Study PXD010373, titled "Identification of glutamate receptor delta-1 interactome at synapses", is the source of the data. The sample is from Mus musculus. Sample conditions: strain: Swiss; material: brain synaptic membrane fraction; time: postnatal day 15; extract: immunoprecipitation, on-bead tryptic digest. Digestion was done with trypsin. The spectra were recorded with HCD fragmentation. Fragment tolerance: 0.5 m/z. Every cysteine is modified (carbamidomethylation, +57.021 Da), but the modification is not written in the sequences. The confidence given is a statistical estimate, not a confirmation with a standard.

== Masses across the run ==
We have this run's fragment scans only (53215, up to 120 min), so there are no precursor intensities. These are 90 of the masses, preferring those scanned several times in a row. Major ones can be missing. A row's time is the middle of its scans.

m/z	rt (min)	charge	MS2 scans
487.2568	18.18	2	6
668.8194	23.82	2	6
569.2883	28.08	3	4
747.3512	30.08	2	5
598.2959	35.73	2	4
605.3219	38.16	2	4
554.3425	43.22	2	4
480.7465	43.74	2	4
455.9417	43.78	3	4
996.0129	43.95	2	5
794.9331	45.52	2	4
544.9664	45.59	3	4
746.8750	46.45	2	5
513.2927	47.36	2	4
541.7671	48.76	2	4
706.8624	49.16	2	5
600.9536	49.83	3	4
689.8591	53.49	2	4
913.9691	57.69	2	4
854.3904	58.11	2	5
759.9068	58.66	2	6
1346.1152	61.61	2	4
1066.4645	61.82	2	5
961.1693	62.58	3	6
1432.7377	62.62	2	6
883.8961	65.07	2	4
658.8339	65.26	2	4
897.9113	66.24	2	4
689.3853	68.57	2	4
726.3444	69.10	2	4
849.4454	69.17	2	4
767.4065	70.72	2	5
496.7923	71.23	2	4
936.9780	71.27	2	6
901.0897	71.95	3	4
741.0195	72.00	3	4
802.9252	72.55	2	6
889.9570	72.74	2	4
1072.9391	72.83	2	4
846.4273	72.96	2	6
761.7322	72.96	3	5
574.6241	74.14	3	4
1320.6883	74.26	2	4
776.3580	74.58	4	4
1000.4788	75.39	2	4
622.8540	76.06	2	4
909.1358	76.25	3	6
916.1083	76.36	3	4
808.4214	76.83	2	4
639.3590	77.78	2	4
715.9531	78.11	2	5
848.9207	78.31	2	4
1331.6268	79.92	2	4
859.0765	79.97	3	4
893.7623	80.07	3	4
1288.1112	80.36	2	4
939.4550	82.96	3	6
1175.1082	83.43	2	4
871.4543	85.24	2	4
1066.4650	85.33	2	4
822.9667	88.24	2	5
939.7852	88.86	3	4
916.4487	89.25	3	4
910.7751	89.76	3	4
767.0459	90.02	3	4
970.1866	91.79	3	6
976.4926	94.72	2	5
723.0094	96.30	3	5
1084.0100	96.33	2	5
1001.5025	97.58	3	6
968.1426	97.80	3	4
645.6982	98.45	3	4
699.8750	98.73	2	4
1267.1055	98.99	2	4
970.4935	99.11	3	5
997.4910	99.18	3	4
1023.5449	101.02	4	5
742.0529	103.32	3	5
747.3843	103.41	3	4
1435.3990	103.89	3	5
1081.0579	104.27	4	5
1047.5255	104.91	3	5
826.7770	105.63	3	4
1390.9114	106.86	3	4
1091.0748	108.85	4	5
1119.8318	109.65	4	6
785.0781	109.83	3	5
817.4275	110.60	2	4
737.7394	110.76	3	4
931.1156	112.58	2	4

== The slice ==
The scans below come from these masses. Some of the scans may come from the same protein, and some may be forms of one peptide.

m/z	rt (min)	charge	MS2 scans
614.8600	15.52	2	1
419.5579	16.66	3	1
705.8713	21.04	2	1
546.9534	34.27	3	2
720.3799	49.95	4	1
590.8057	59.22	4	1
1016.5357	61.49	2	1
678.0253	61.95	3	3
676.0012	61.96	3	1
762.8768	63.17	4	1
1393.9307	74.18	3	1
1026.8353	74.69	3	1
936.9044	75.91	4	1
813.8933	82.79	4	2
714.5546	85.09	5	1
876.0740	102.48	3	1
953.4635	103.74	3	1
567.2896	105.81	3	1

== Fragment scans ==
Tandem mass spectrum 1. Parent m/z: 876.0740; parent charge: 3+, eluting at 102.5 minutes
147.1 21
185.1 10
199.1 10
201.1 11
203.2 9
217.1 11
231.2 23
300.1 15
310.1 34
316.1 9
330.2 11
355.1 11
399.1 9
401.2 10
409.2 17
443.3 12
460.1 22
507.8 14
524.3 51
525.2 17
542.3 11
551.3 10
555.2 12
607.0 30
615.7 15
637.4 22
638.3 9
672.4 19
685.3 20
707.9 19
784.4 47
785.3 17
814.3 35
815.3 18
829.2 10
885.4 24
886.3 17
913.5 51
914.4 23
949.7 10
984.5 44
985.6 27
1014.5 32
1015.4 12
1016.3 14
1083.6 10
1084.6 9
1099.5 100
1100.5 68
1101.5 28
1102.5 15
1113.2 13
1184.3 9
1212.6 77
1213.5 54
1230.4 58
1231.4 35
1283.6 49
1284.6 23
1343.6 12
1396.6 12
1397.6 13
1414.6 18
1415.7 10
Identified fragments: y_1 at 147.1 | y_2 at 310.1 | y_3 at 409.2 | y_4 at 524.3 | y_5 at 637.4 | y_6 at 784.4 | y_7 at 913.5 | y_8 at 984.5 | y_9 at 1099.5 | y_10 at 1212.6 | y_11 at 1283.6 | y_12 at 1396.6 | b_2 at 231.2 | b_4 at 460.1 | b_6 at 685.3 | b_7 at 814.3 | b_8 at 885.4 | b_9 at 1014.5 | b_11 at 1230.4 | b_11(2+) at 615.7 | b_12 at 1343.6 | b_12(2+) at 672.4 | b_13 at 1414.6 | b_13(2+) at 707.9 | y_10(2+) or b_11-18(2+) at 607.0 | y_4 iso1 at 525.2 | y_5 iso1 at 638.3 | y_6 iso1 at 785.3 | b_7 iso1 at 815.3 | b_8 iso1 at 886.3 | y_7 iso1 at 914.4 | y_8 iso1 at 985.6 | b_9 iso1 at 1015.4 | y_9 iso1 at 1100.5 | y_10 iso1 at 1213.5 | b_11 iso1 at 1231.4 | y_11 iso1 at 1284.6 | b_13 iso1 at 1415.7
Proposed peptide: TENDPQEAESELALDAEFLDVYK
Conf.: confident, 99%
Source protein: Rab-like protein 6 (Rabl6, Q5U3K5)

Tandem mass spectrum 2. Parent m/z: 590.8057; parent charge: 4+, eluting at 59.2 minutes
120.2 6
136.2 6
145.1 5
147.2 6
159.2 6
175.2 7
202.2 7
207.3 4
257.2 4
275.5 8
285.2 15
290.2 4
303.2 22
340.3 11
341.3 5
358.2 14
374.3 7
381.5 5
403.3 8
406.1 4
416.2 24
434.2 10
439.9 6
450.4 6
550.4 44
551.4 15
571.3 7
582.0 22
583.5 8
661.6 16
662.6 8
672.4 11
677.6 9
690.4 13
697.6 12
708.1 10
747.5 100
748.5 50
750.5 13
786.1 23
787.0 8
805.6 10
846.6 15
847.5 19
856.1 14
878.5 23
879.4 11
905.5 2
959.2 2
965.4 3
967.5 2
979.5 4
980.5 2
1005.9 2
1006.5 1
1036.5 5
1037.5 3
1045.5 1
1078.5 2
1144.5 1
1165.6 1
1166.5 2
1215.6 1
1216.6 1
Identified fragments: y_1 at 175.2 | y_2 at 290.2 | y_3 at 403.3 | y_3(2+) at 202.2 | y_4 at 550.4 | y_6 at 750.5 | y_8 at 965.4 | y_9 at 1078.5 | y_10 at 1215.6 | y_10(3+) at 406.1 | y_12(2+) at 708.1 | y_14(2+) at 786.1 | b_6 at 690.4 | b_15(2+) at 805.6 | b_16(2+) at 856.1 | b_17(2+) at 905.5 | y_11(2+) or b_6-18 at 672.4 | b_8 or y_7-18 at 846.6 | y_4 iso1 at 551.4 | y_10 iso1 at 1216.6
Proposed peptide: FRDPSSVGVAQHLTNTVFIDR as its M+1 isotope
Conf.: unlikely, 35%
Not ruled out: FRDPSSVGVAQHLTN(deam)TVFIDR (unlikely, 30%); FRDPSSVGVAQ(deam)HLTNTVFIDR (unlikely, 15%)
Source protein: Isoform 2 of Splicing regulatory glutamine/lysine-rich protein 1 (Srek1, Q8BZX4-2), if the peptide is right

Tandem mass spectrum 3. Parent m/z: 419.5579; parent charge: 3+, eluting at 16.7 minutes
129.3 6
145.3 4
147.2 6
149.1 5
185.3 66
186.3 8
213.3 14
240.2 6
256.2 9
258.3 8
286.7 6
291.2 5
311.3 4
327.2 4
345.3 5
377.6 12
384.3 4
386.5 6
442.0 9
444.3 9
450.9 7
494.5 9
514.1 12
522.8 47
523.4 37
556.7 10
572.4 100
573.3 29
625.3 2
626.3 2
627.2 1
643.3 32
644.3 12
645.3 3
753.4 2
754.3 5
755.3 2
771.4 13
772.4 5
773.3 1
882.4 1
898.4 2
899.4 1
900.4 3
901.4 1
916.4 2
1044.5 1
Identified fragments: y_1 at 147.2 | y_5 at 572.4 | y_5(2+) at 286.7 | y_6 at 643.3 | y_7 at 771.4 | y_7(2+) at 386.5 | y_8 at 900.4 | y_8(2+) at 450.9 | y_9(2+) at 494.5 | y_10 at 1044.5 | y_10(2+) at 522.8 | b_2 at 213.3 | y_1-18 at 129.3 | y_6-17 at 626.3 | y_8-18(2+) at 442.0 | y_10-18(2+) at 514.1 | a_2 at 185.3 | y_7-18(2+) or y_7-17(2+) at 377.6 | y_5 iso1 at 573.3 | y_6 iso1 at 644.3 | y_7 iso1 at 772.4 | y_8 iso1 at 901.4
Proposed peptide: LVGSEQAPGRDK
Conf.: confident, 99%
Source protein: Rab-like protein 6 (Rabl6, Q5U3K5)

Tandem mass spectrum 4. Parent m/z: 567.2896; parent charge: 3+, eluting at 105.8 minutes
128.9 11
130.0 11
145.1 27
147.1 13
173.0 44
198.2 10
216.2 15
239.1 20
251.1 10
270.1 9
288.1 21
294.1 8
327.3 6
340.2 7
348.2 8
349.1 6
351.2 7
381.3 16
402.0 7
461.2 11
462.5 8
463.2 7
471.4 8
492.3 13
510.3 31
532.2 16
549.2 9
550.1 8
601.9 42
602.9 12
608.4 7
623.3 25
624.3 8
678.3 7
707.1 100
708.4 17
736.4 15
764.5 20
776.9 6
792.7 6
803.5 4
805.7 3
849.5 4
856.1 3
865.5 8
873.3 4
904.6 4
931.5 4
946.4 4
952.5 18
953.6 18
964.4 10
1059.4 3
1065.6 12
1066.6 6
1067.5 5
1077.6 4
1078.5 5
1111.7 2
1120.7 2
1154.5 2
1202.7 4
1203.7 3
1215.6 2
Identified fragments: y_1 at 147.1 | y_2 at 294.1 | y_3 at 381.3 | y_4 at 510.3 | y_5 at 623.3 | y_6 at 736.4 | y_7 at 865.5 | y_8 at 952.5 | y_9 at 1065.6 | y_10 at 1202.7 | y_10(2+) at 601.9 | y_12(2+) at 707.1 | y_13(2+) at 764.5 | b_2 at 173.0 | b_3 at 288.1 | b_9 at 964.4 | b_10 at 1077.6 | y_1-17 at 130.0 | y_4-18 at 492.3 | b_3-18 at 270.1 | b_9-18 at 946.4 | a_2 at 145.1 | y_5 iso1 at 624.3 | y_9 iso1 at 1066.6 | y_10 iso1 at 1203.7
Proposed peptide: DGDPLHISELLESFK
Conf.: confident, 99%
Source protein: Arf-GAP with Rho-GAP domain, ANK repeat and PH domain-containing protein 2 (Arap2, Q8BZ05)

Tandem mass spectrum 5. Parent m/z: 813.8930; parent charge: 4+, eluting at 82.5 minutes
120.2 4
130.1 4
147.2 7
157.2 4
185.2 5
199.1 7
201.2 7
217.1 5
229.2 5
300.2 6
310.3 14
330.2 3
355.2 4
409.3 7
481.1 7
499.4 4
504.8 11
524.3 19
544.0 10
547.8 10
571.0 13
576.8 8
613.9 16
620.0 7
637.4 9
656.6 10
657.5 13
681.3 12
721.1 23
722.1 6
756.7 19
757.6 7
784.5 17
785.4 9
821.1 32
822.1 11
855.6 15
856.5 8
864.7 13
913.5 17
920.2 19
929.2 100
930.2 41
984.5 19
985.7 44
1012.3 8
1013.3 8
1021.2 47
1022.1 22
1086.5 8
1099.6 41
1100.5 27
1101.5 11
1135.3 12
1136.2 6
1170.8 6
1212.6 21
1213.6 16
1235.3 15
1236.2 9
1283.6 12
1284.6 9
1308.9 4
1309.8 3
Against scan 1, this peptide measures about 626.34 Da heavier. Shared peaks include that scan's y_4, y_5, y_6, y_7, y_8, y_9, y_10 and y_11. Moved by the same mass, divided by the ion's charge: scan 1's b_4 to 1086.5 (b_10 here), b_11(2+) to 929.2 (b_17(2+) here), b_12(2+) to 985.7 (b_18(2+) here), b_13(2+) to 1021.2 (b_19(2+) here).
Identified fragments: y_1 at 147.2 | y_2 at 310.3 | y_3 at 409.3 | y_4 at 524.3 | y_5 at 637.4 | y_6 at 784.5 | y_7 at 913.5 | y_8 at 984.5 | y_9 at 1099.6 | y_10 at 1212.6 | y_11 at 1283.6 | b_5 at 499.4 | b_10 at 1086.5 | b_10(2+) at 544.0 | b_12(2+) at 656.6 | b_13(2+) at 721.1 | b_14(2+) at 756.7 | b_14(3+) at 504.8 | b_15(2+) at 821.1 | b_15(3+) at 547.8 | b_16(2+) at 864.7 | b_17(2+) at 929.2 | b_18(2+) at 985.7 | b_18(3+) at 657.5 | b_19(2+) at 1021.2 | b_19(3+) at 681.3 | b_21(2+) at 1135.3 | b_22(2+) at 1170.8 | b_23(2+) at 1235.3 | b_24(2+) at 1308.9 | y_1-17 at 130.1 | b_16-18(2+) at 855.6 | b_17-18(2+) at 920.2 | imm. F at 120.2 | y_6 iso1 at 785.4 | y_9 iso1 at 1100.5 | y_10 iso1 at 1213.6 | y_11 iso1 at 1284.6
Proposed peptide: RGDGLKTENDPQEAESELALDAEFLDVYK
Conf.: confident, 99%
Source protein: Rab-like protein 6 (Rabl6, Q5U3K5)

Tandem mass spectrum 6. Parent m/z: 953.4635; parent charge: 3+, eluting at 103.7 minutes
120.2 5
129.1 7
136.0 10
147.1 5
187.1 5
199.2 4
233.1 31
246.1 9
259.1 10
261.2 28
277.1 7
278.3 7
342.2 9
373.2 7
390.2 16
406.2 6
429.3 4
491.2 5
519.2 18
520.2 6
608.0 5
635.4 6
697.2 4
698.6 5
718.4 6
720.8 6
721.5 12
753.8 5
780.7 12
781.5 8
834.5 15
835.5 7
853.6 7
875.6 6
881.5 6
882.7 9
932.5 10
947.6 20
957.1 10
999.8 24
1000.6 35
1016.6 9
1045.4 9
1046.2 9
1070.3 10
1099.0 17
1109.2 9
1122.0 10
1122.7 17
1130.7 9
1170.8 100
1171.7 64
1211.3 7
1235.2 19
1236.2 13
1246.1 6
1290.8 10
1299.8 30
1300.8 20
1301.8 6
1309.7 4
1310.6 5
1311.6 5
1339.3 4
Identified fragments: y_1 at 147.1 | y_2 at 246.1 | y_7 at 721.5 | y_8 at 834.5 | y_12 at 1310.6 | y_18(2+) at 999.8 | y_20(2+) at 1122.0 | y_21(2+) at 1170.8 | y_22(2+) at 1235.2 | y_23(2+) at 1299.8 | b_2 at 261.2 | b_3 at 390.2 | b_4 at 519.2 | y_1-18 at 129.1 | y_23-18(2+) at 1290.8 | a_2 at 233.1 | imm. F at 120.2 | b_4 iso1 at 520.2 | y_8 iso1 at 835.5 | y_12 iso1 at 1311.6
Proposed peptide: LFEEPEDPSNRSFFSEIISSVSDVK
Conf.: confident, 99%
Source protein: Serine/threonine-protein phosphatase 2A 55 kDa regulatory subunit B gamma isoform (Ppp2r2c, Q8BG02)

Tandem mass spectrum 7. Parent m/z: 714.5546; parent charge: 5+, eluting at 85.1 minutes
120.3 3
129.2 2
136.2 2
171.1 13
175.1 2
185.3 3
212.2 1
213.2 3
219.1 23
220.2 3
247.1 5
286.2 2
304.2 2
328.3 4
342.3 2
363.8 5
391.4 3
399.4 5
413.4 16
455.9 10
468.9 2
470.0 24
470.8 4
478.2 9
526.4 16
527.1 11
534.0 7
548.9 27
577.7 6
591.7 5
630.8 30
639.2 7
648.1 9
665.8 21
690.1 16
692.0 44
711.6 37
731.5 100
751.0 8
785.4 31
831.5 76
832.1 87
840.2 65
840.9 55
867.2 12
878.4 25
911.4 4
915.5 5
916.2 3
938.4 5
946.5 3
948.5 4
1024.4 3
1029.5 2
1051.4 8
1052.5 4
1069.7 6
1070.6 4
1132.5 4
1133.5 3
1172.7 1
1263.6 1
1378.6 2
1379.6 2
Identified fragments: y_1 at 175.1 | y_8(2+) at 455.9 | y_9(2+) at 534.0 | y_11(2+) at 648.1 | y_18(3+) at 731.5 | y_21(3+) at 840.2 | b_2 at 247.1 | b_6(2+) at 363.8 | b_7(2+) at 413.4 | b_8 at 938.4 | b_8(2+) at 470.0 | b_9 at 1051.4 | b_9(2+) at 526.4 | b_11 at 1263.6 | b_12 at 1378.6 | b_12(2+) at 690.1 | b_18(2+) at 1069.7 | a_2 at 219.1 | imm. F at 120.3 | imm. Y at 136.2 | b_9 iso1 at 1052.5 | b_12 iso1 at 1379.6
Proposed peptide: DMGEHRVILPDDVRDFIEHLDRPPGSSYFR
Conf.: confident, 99%
Source protein: Rab-like protein 6 (Rabl6, Q5U3K5)

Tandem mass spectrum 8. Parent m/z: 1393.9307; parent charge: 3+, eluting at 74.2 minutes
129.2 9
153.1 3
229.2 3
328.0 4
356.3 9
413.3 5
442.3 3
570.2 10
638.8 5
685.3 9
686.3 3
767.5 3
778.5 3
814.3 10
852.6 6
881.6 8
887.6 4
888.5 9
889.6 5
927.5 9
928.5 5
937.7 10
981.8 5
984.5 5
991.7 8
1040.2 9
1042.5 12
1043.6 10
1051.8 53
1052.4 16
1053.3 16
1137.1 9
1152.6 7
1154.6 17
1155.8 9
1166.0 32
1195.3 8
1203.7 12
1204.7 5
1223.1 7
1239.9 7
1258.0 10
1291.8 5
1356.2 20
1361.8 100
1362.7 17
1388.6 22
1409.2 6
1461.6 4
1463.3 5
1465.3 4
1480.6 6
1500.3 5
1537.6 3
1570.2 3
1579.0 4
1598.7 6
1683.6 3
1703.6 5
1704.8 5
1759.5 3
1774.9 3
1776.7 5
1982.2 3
Identified fragments: y_4 at 442.3 | y_5 at 570.2 | y_6 at 685.3 | y_7 at 814.3 | y_8 at 927.5 | y_9 at 1042.5 | y_15 at 1703.6 | y_15(2+) at 852.6 | y_16 at 1774.9 | y_17(2+) at 937.7 | y_19(2+) at 1051.8 | y_21(2+) at 1137.1 | y_22(2+) at 1166.0 | y_24(2+) at 1258.0 | b_4 at 356.3 | b_5 at 413.3 | b_9 at 881.6 | b_14 at 1480.6 | b_15 at 1537.6 | b_21(2+) at 1040.2 | b_24(2+) at 1203.7 | y_29-98(2+) at 1500.3 | b_12-98 at 1152.6 | b_28-98(2+) at 1356.2 | a_2 or y_1-18 at 129.2 | y_6 iso1 at 686.3 | y_8 iso1 at 928.5 | y_9 iso1 at 1043.6 | y_15 iso1 at 1704.8
Proposed peptide: VGAKGPQQDSDS(ph)DDGEALGGNPMVAGFQDDVDIEDQTHGK
Conf.: likely, 70%
Not ruled out: VGAKGPQQDS(ph)DSDDGEALGGNPMVAGFQDDVDIEDQTHGK (unlikely, 25%)
The doubt is over which residue is modified.
Source protein: Rab-like protein 6 (Rabl6, Q5U3K5)

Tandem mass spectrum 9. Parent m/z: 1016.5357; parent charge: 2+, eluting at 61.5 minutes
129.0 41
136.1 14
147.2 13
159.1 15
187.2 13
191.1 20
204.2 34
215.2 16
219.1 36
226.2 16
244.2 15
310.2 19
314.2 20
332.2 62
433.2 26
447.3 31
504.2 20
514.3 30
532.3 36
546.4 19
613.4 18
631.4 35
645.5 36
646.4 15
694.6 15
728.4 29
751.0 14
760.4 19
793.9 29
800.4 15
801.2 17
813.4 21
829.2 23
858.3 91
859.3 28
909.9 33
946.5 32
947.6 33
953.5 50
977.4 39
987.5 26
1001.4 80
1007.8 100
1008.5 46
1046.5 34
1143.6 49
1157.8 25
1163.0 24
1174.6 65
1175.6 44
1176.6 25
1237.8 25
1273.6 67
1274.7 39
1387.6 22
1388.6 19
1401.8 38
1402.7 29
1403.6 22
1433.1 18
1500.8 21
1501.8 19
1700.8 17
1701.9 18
Identified fragments: y_1 at 147.2 | y_2 at 204.2 | y_3 at 332.2 | y_4 at 447.3 | y_5 at 546.4 | y_6 at 645.5 | y_7 at 760.4 | y_8 at 946.5 | y_10 at 1174.6 | y_11 at 1273.6 | y_12 at 1401.8 | y_13 at 1500.8 | y_13(2+) at 751.0 | y_14(2+) at 800.4 | b_4 at 433.2 | b_5 at 532.3 | b_6 at 631.4 | b_9 at 987.5 | b_12 at 1387.6 | b_12(2+) at 694.6 | b_15 at 1700.8 | y_1-18 at 129.0 | y_3-18 at 314.2 | b_6-18 at 613.4 | a_5 at 504.2 | b_5-18 or y_9-18(2+) at 514.3 | y_15(2+) or b_8 at 858.3 | p-18(2+) at 1007.8 | imm. W at 159.1 | y_6 iso1 at 646.4 | y_10 iso1 at 1175.6 | y_11 iso1 at 1274.7 | b_12 iso1 at 1388.6 | y_12 iso1 at 1402.7 | y_13 iso1 at 1501.8 | b_15 iso1 at 1701.9
Proposed peptide: TTDDVVKVEVWDVVDKGK
Conf.: confident, 99%
Source protein: Rab-like protein 6 (Rabl6, Q5U3K5)

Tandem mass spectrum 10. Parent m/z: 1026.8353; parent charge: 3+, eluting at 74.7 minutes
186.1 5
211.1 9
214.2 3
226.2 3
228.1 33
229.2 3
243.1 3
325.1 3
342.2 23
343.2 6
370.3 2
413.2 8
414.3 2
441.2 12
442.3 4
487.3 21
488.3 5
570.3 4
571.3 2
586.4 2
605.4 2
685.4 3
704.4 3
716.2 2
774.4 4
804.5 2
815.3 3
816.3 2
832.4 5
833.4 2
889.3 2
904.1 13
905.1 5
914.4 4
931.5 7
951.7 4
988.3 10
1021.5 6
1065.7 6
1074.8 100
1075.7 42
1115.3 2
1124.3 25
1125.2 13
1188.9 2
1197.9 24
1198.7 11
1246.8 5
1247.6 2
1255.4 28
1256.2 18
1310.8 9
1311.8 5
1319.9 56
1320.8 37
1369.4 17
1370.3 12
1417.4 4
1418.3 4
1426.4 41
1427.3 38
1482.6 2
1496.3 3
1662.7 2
Identified fragments: y_4 at 487.3 | y_5 at 586.4 | y_7 at 774.4 | y_8 at 889.3 | y_16(2+) at 904.1 | y_19(2+) at 1074.8 | y_20(2+) at 1124.3 | y_21(2+) at 1197.9 | y_22(2+) at 1255.4 | y_23(2+) at 1319.9 | y_24(2+) at 1369.4 | y_25(2+) at 1426.4 | b_2 at 228.1 | b_3 at 342.2 | b_4 at 441.2 | b_5 at 570.3 | b_6 at 685.4 | b_7 at 832.4 | b_8 at 931.5 | y_23-18(2+) at 1310.8 | b_2-17 at 211.1 | b_3-17 at 325.1 | b_7-17 at 815.3 | b_8-17 at 914.4 | a_4 at 413.2 | b_4 iso1 at 442.3 | y_4 iso1 at 488.3 | b_7-17 iso1 at 816.3 | b_7 iso1 at 833.4
Proposed peptide: VQNVEDFVPEDGLDRSFLEDTSVPKDK
Conf.: probable, 90%
Source protein: Rab-like protein 6 (Rabl6, Q5U3K5)

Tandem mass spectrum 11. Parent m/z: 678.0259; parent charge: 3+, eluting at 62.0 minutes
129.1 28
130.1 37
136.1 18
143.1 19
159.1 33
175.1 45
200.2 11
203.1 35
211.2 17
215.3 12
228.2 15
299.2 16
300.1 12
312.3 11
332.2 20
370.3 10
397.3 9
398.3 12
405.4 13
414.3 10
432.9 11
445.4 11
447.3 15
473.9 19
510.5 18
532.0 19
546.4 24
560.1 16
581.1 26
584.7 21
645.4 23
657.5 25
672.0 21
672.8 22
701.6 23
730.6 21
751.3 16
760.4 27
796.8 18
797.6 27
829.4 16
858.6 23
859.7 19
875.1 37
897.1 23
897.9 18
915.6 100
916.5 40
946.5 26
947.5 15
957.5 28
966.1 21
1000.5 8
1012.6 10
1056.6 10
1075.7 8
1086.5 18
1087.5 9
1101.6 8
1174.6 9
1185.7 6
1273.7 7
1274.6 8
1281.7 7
Same neutral mass as scan 9, in a different charge state and at about the same time. The peaks in common include scan 9's y_3, y_4, y_5, y_6, y_7, y_8, y_10 and y_11.
Identified fragments: y_3 at 332.2 | y_4 at 447.3 | y_5 at 546.4 | y_6 at 645.4 | y_7 at 760.4 | y_8 at 946.5 | y_8(2+) at 473.9 | y_10 at 1174.6 | y_11 at 1273.7 | y_12(2+) at 701.6 | y_16(2+) at 915.6 | y_17(2+) at 966.1 | b_2 at 203.1 | b_10 at 1086.5 | y_1-18 at 129.1 | y_1-17 at 130.1 | a_2 at 175.1 | imm. W at 159.1 | y_8 iso1 at 947.5 | b_10 iso1 at 1087.5
Proposed peptide: TTDDVVKVEVWDVVDKGK
Conf.: confident, 98%
Source protein: Rab-like protein 6 (Rabl6, Q5U3K5)

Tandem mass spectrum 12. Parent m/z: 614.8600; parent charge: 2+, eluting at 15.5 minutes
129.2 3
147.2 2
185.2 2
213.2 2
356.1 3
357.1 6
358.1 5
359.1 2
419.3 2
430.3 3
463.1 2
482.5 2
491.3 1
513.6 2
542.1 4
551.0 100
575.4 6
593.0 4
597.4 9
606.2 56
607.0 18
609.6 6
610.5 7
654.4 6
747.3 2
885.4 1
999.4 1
Identified fragments: y_1 at 147.2 | y_4 at 419.3 | y_5 at 575.4 | b_2 at 213.2 | b_4 at 482.5 | b_6 at 654.4 | b_9(2+) at 513.6 | b_10(2+) at 542.1 | y_1-18 at 129.2 | a_2 at 185.2 | p-18(2+) at 606.2
Proposed peptide: IVIRGDRNTGK
Conf.: confident, 99%
Source protein: Rab-like protein 6 (Rabl6, Q5U3K5)

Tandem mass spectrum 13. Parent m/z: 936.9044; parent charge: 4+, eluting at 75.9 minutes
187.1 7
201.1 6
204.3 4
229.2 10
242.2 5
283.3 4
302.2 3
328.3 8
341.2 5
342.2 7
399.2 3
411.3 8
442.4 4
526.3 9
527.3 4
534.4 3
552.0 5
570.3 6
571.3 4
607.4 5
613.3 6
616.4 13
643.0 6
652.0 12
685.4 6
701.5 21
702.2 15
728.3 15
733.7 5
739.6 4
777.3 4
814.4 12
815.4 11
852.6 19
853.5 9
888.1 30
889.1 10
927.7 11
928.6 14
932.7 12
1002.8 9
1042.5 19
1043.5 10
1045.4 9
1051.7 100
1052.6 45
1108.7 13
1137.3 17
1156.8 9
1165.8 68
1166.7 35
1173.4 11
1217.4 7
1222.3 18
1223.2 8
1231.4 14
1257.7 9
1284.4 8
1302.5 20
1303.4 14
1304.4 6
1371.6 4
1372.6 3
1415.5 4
Identified fragments: y_2 at 204.3 | y_3 at 341.2 | y_4 at 442.4 | y_5 at 570.3 | y_6 at 685.4 | y_7 at 814.4 | y_9 at 1042.5 | y_12 at 1371.6 | y_15(2+) at 852.6 | y_16(2+) at 888.1 | y_18(2+) at 1002.8 | y_19(2+) at 1051.7 | y_19(3+) at 701.5 | y_20(2+) at 1108.7 | y_20(3+) at 739.6 | y_21(2+) at 1137.3 | y_22(2+) at 1165.8 | y_23(2+) at 1222.3 | y_24(2+) at 1257.7 | b_3 at 283.3 | b_4 at 411.3 | b_5 at 526.3 | b_6 at 613.3 | b_7 at 728.3 | b_10 at 1045.4 | b_12 at 1231.4 | b_12(2+) at 616.4 | b_13 at 1302.5 | b_13(2+) at 652.0 | b_14 at 1415.5 | y_2-17 at 187.1 | b_13-18 at 1284.4 | b_19-18(2+) or y_8 at 927.7 | p-18(4+) at 932.7 | y_9 iso1 at 1043.5 | b_13 iso1 at 1303.4 | y_12 iso1 at 1372.6
Proposed peptide: GPQQDSDSDDGEALGGNPMVAGFQDDVDIEDQTHGK
Conf.: confident, 99%
Source protein: Rab-like protein 6 (Rabl6, Q5U3K5)

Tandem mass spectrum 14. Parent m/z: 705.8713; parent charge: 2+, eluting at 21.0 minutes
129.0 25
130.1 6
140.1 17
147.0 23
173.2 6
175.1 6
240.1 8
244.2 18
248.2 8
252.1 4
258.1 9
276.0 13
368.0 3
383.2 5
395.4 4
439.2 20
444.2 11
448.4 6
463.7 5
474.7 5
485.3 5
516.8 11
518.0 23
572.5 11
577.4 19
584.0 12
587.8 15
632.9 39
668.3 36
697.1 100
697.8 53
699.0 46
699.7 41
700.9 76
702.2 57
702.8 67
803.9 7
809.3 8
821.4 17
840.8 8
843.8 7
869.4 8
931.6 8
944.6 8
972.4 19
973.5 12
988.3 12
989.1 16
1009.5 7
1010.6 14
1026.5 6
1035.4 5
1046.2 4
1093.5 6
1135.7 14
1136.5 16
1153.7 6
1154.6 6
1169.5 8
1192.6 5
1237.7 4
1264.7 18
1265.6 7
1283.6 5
Identified fragments: y_1 at 147.0 | y_2 at 276.0 | y_3 at 439.2 | y_9 at 1153.7 | y_9(2+) at 577.4 | b_2 at 258.1 | b_8 at 972.4 | b_9 at 1135.7 | b_10 at 1264.7 | y_1-18 at 129.0 | y_9-17 at 1136.5 | b_2-18 at 240.1 | b_10(2+) or y_10-18(2+) at 632.9 | p-18(2+) at 697.1 | p-17(2+) at 697.8 | b_8 iso1 at 973.5
Proposed peptide: KEFRNPSIYEK
Conf.: probable, 90%
Source protein: SAP30-binding protein (Sap30bp, Q02614)

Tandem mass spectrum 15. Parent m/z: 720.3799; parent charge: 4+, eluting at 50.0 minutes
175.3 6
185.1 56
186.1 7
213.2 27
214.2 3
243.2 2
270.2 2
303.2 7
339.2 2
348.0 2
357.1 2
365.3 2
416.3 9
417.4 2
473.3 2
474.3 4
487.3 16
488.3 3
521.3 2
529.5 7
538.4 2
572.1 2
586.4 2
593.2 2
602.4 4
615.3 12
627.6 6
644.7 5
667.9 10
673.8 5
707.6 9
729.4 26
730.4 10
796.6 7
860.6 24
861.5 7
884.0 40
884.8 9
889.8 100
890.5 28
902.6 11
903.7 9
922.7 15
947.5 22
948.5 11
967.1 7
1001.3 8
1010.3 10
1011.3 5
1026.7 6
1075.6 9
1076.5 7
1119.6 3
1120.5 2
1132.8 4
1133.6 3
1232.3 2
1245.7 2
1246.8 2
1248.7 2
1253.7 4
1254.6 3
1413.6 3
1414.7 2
Identified fragments: y_1 at 175.3 | y_2 at 303.2 | y_3 at 416.3 | y_4 at 487.3 | y_5 at 615.3 | y_6 at 729.4 | y_6(2+) at 365.3 | y_7 at 860.6 | y_8 at 947.5 | y_8(2+) at 474.3 | y_9 at 1075.6 | y_9(2+) at 538.4 | y_11 at 1245.7 | y_13 at 1413.6 | y_13(2+) at 707.6 | y_25(3+) at 889.8 | y_26(3+) at 922.7 | b_2 at 213.2 | b_3 at 270.2 | b_4 at 357.1 | b_18(2+) at 902.6 | b_20(2+) at 1010.3 | b_22(2+) at 1132.8 | b_4-18 at 339.2 | b_20-18(2+) at 1001.3 | a_2 at 185.1 | a_6 at 586.4 | b_13-18(2+) or b_20-18(3+) at 667.9 | y_3 iso1 at 417.4 | y_4 iso1 at 488.3 | y_6 iso1 at 730.4 | y_7 iso1 at 861.5 | y_8 iso1 at 948.5 | y_9 iso1 at 1076.5 | y_13 iso1 at 1414.7
Proposed peptide: LVGSEQAPGRDKNIPAGLQSMNQALQR
Conf.: confident, 99%
Source protein: Rab-like protein 6 (Rabl6, Q5U3K5)

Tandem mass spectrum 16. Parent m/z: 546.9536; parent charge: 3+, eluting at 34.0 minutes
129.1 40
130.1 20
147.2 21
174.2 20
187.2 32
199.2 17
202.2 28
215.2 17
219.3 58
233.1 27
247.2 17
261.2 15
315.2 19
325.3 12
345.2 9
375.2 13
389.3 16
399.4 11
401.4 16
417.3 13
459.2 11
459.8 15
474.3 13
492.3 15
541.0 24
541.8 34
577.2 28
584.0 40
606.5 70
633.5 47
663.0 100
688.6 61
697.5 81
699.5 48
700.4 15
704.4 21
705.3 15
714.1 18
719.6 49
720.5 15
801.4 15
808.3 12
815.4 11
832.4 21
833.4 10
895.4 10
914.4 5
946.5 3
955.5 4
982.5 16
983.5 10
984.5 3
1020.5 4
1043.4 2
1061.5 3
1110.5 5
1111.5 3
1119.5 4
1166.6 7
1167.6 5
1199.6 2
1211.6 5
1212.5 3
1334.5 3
Identified fragments: y_1 at 147.2 | y_3 at 417.3 | y_6 at 808.3 | y_7 at 895.4 | y_8 at 982.5 | y_9 at 1110.5 | y_10 at 1211.6 | y_10(2+) at 606.5 | y_11(2+) at 663.0 | y_12(2+) at 719.6 | b_2 at 202.2 | b_3 at 315.2 | y_1-18 at 129.1 | a_2 at 174.2 | p-18(3+) at 541.0 | y_8 iso1 at 983.5 | y_9 iso1 at 1111.5 | y_10 iso1 at 1212.5
Proposed peptide: NSILTQSSIYDNRK
Conf.: confident, 99%
Source protein: Arf-GAP with Rho-GAP domain, ANK repeat and PH domain-containing protein 2 (Arap2, Q8BZ05)

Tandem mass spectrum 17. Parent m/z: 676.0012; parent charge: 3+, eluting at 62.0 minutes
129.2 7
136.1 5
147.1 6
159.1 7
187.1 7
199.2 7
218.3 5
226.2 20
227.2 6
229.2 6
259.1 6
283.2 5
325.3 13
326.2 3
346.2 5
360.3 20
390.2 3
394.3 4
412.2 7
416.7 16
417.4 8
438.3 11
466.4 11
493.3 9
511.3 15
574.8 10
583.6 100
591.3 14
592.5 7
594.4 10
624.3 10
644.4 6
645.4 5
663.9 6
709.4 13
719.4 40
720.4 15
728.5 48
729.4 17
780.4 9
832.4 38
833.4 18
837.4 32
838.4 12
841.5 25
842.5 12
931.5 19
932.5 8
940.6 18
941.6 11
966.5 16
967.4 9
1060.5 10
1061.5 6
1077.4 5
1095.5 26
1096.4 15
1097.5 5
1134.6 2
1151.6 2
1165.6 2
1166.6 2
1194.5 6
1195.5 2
Identified fragments: y_1 at 147.1 | y_3 at 346.2 | y_4 at 493.3 | y_5 at 594.4 | y_6 at 709.4 | y_7 at 780.4 | y_8 at 837.4 | y_9 at 966.5 | y_10 at 1095.5 | y_11 at 1194.5 | b_5 at 591.3 | b_6 at 719.4 | b_6(2+) at 360.3 | b_7 at 832.4 | b_7(2+) at 416.7 | b_8 at 931.5 | b_8(2+) at 466.4 | b_9 at 1060.5 | b_17(2+) at 940.6 | imm. Y at 136.1 | b_6 iso1 at 720.4 | b_7 iso1 at 833.4 | y_8 iso1 at 838.4 | b_8 iso1 at 932.5 | y_9 iso1 at 967.4 | b_9 iso1 at 1061.5 | y_10 iso1 at 1096.4 | y_11 iso1 at 1195.5
Proposed peptide: RDYGVQLVEEGADTFQAK
Conf.: confident, 99%
Source protein: Large ribosomal subunit protein uL15m (Mrpl15, Q9CPR5)

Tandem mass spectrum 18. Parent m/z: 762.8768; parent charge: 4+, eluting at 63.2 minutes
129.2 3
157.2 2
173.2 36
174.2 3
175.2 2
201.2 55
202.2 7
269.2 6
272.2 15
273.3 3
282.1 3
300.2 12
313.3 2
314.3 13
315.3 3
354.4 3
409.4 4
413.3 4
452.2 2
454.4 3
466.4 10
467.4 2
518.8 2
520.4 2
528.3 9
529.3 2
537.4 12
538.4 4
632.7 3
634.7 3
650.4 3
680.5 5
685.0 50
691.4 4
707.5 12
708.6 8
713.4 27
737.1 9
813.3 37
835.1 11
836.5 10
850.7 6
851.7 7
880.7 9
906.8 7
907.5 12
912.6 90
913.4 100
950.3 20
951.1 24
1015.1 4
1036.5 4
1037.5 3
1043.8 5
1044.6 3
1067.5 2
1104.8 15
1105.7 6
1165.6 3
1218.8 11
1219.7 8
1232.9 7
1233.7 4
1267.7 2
Identified fragments: y_2 at 272.2 | y_3 at 409.4 | y_4 at 466.4 | y_5 at 537.4 | y_5(2+) at 269.2 | y_6 at 650.4 | y_7 at 707.5 | y_7(2+) at 354.4 | y_8 at 836.5 | y_9 at 907.5 | y_9(2+) at 454.4 | y_10 at 1036.5 | y_10(2+) at 518.8 | y_11 at 1165.6 | y_15(3+) at 528.3 | y_16(2+) at 835.1 | y_21(2+) at 1104.8 | y_21(3+) at 737.1 | y_23(2+) at 1218.8 | y_26(3+) at 912.6 | y_27(3+) at 950.3 | b_2 at 201.2 | b_3 at 314.3 | b_12 at 1267.7 | y_1-18 at 157.2 | y_5-17 at 520.4 | a_2 at 173.2 | y_4 iso1 at 467.4 | y_5 iso1 at 538.4 | y_10 iso1 at 1037.5
Proposed peptide: SLLPSDPMPSKNISLSSEEEAEGLAGHPR
Conf.: confident, 99%
Source protein: Rab-like protein 6 (Rabl6, Q5U3K5)

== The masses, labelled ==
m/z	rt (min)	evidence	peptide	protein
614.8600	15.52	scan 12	IVIRGDRNTGK	Rabl6
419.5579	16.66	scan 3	LVGSEQAPGRDK	Rabl6
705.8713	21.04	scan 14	KEFRNPSIYEK	Sap30bp
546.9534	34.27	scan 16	NSILTQSSIYDNRK	Arap2
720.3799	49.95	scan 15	LVGSEQAPGRDKNIPAGLQSMNQALQR	Rabl6
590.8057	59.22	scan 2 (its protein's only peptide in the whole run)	FRDPSSVGVAQHLTNTVFIDR as its M+1 isotope (only a guess)	Srek1, if the peptide is right (rests on one peptide)
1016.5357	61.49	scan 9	TTDDVVKVEVWDVVDKGK	Rabl6
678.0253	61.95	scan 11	TTDDVVKVEVWDVVDKGK	Rabl6
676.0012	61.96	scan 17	RDYGVQLVEEGADTFQAK	Mrpl15
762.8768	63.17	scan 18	SLLPSDPMPSKNISLSSEEEAEGLAGHPR	Rabl6
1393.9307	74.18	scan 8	VGAKGPQQDSDS(ph)DDGEALGGNPMVAGFQDDVDIEDQTHGK (site uncertain)	Rabl6
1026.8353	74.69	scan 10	VQNVEDFVPEDGLDRSFLEDTSVPKDK	Rabl6
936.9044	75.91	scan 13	GPQQDSDSDDGEALGGNPMVAGFQDDVDIEDQTHGK	Rabl6
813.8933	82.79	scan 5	RGDGLKTENDPQEAESELALDAEFLDVYK	Rabl6
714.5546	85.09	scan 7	DMGEHRVILPDDVRDFIEHLDRPPGSSYFR	Rabl6
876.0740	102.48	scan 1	TENDPQEAESELALDAEFLDVYK	Rabl6
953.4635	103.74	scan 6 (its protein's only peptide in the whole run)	LFEEPEDPSNRSFFSEIISSVSDVK	Ppp2r2c (rests on one peptide)
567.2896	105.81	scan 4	DGDPLHISELLESFK	Arap2

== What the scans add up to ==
- Scans 1, 3, 5, 7, 8, 9, 10, 11, 12, 13, 15 and 18: 11 peptides of Rab-like protein 6 (Rabl6, Q5U3K5). These scans cover residues 8-34, 46-56, 89-106, 110-138, 179-208, 399-425 and 427-495 of its 725 residues.
- Scans 4 and 16: 2 peptides of Arf-GAP with Rho-GAP domain, ANK repeat and PH domain-containing protein 2 (Arap2, Q8BZ05). These scans cover residues 369-382 and 1151-1165 of its 1703 residues.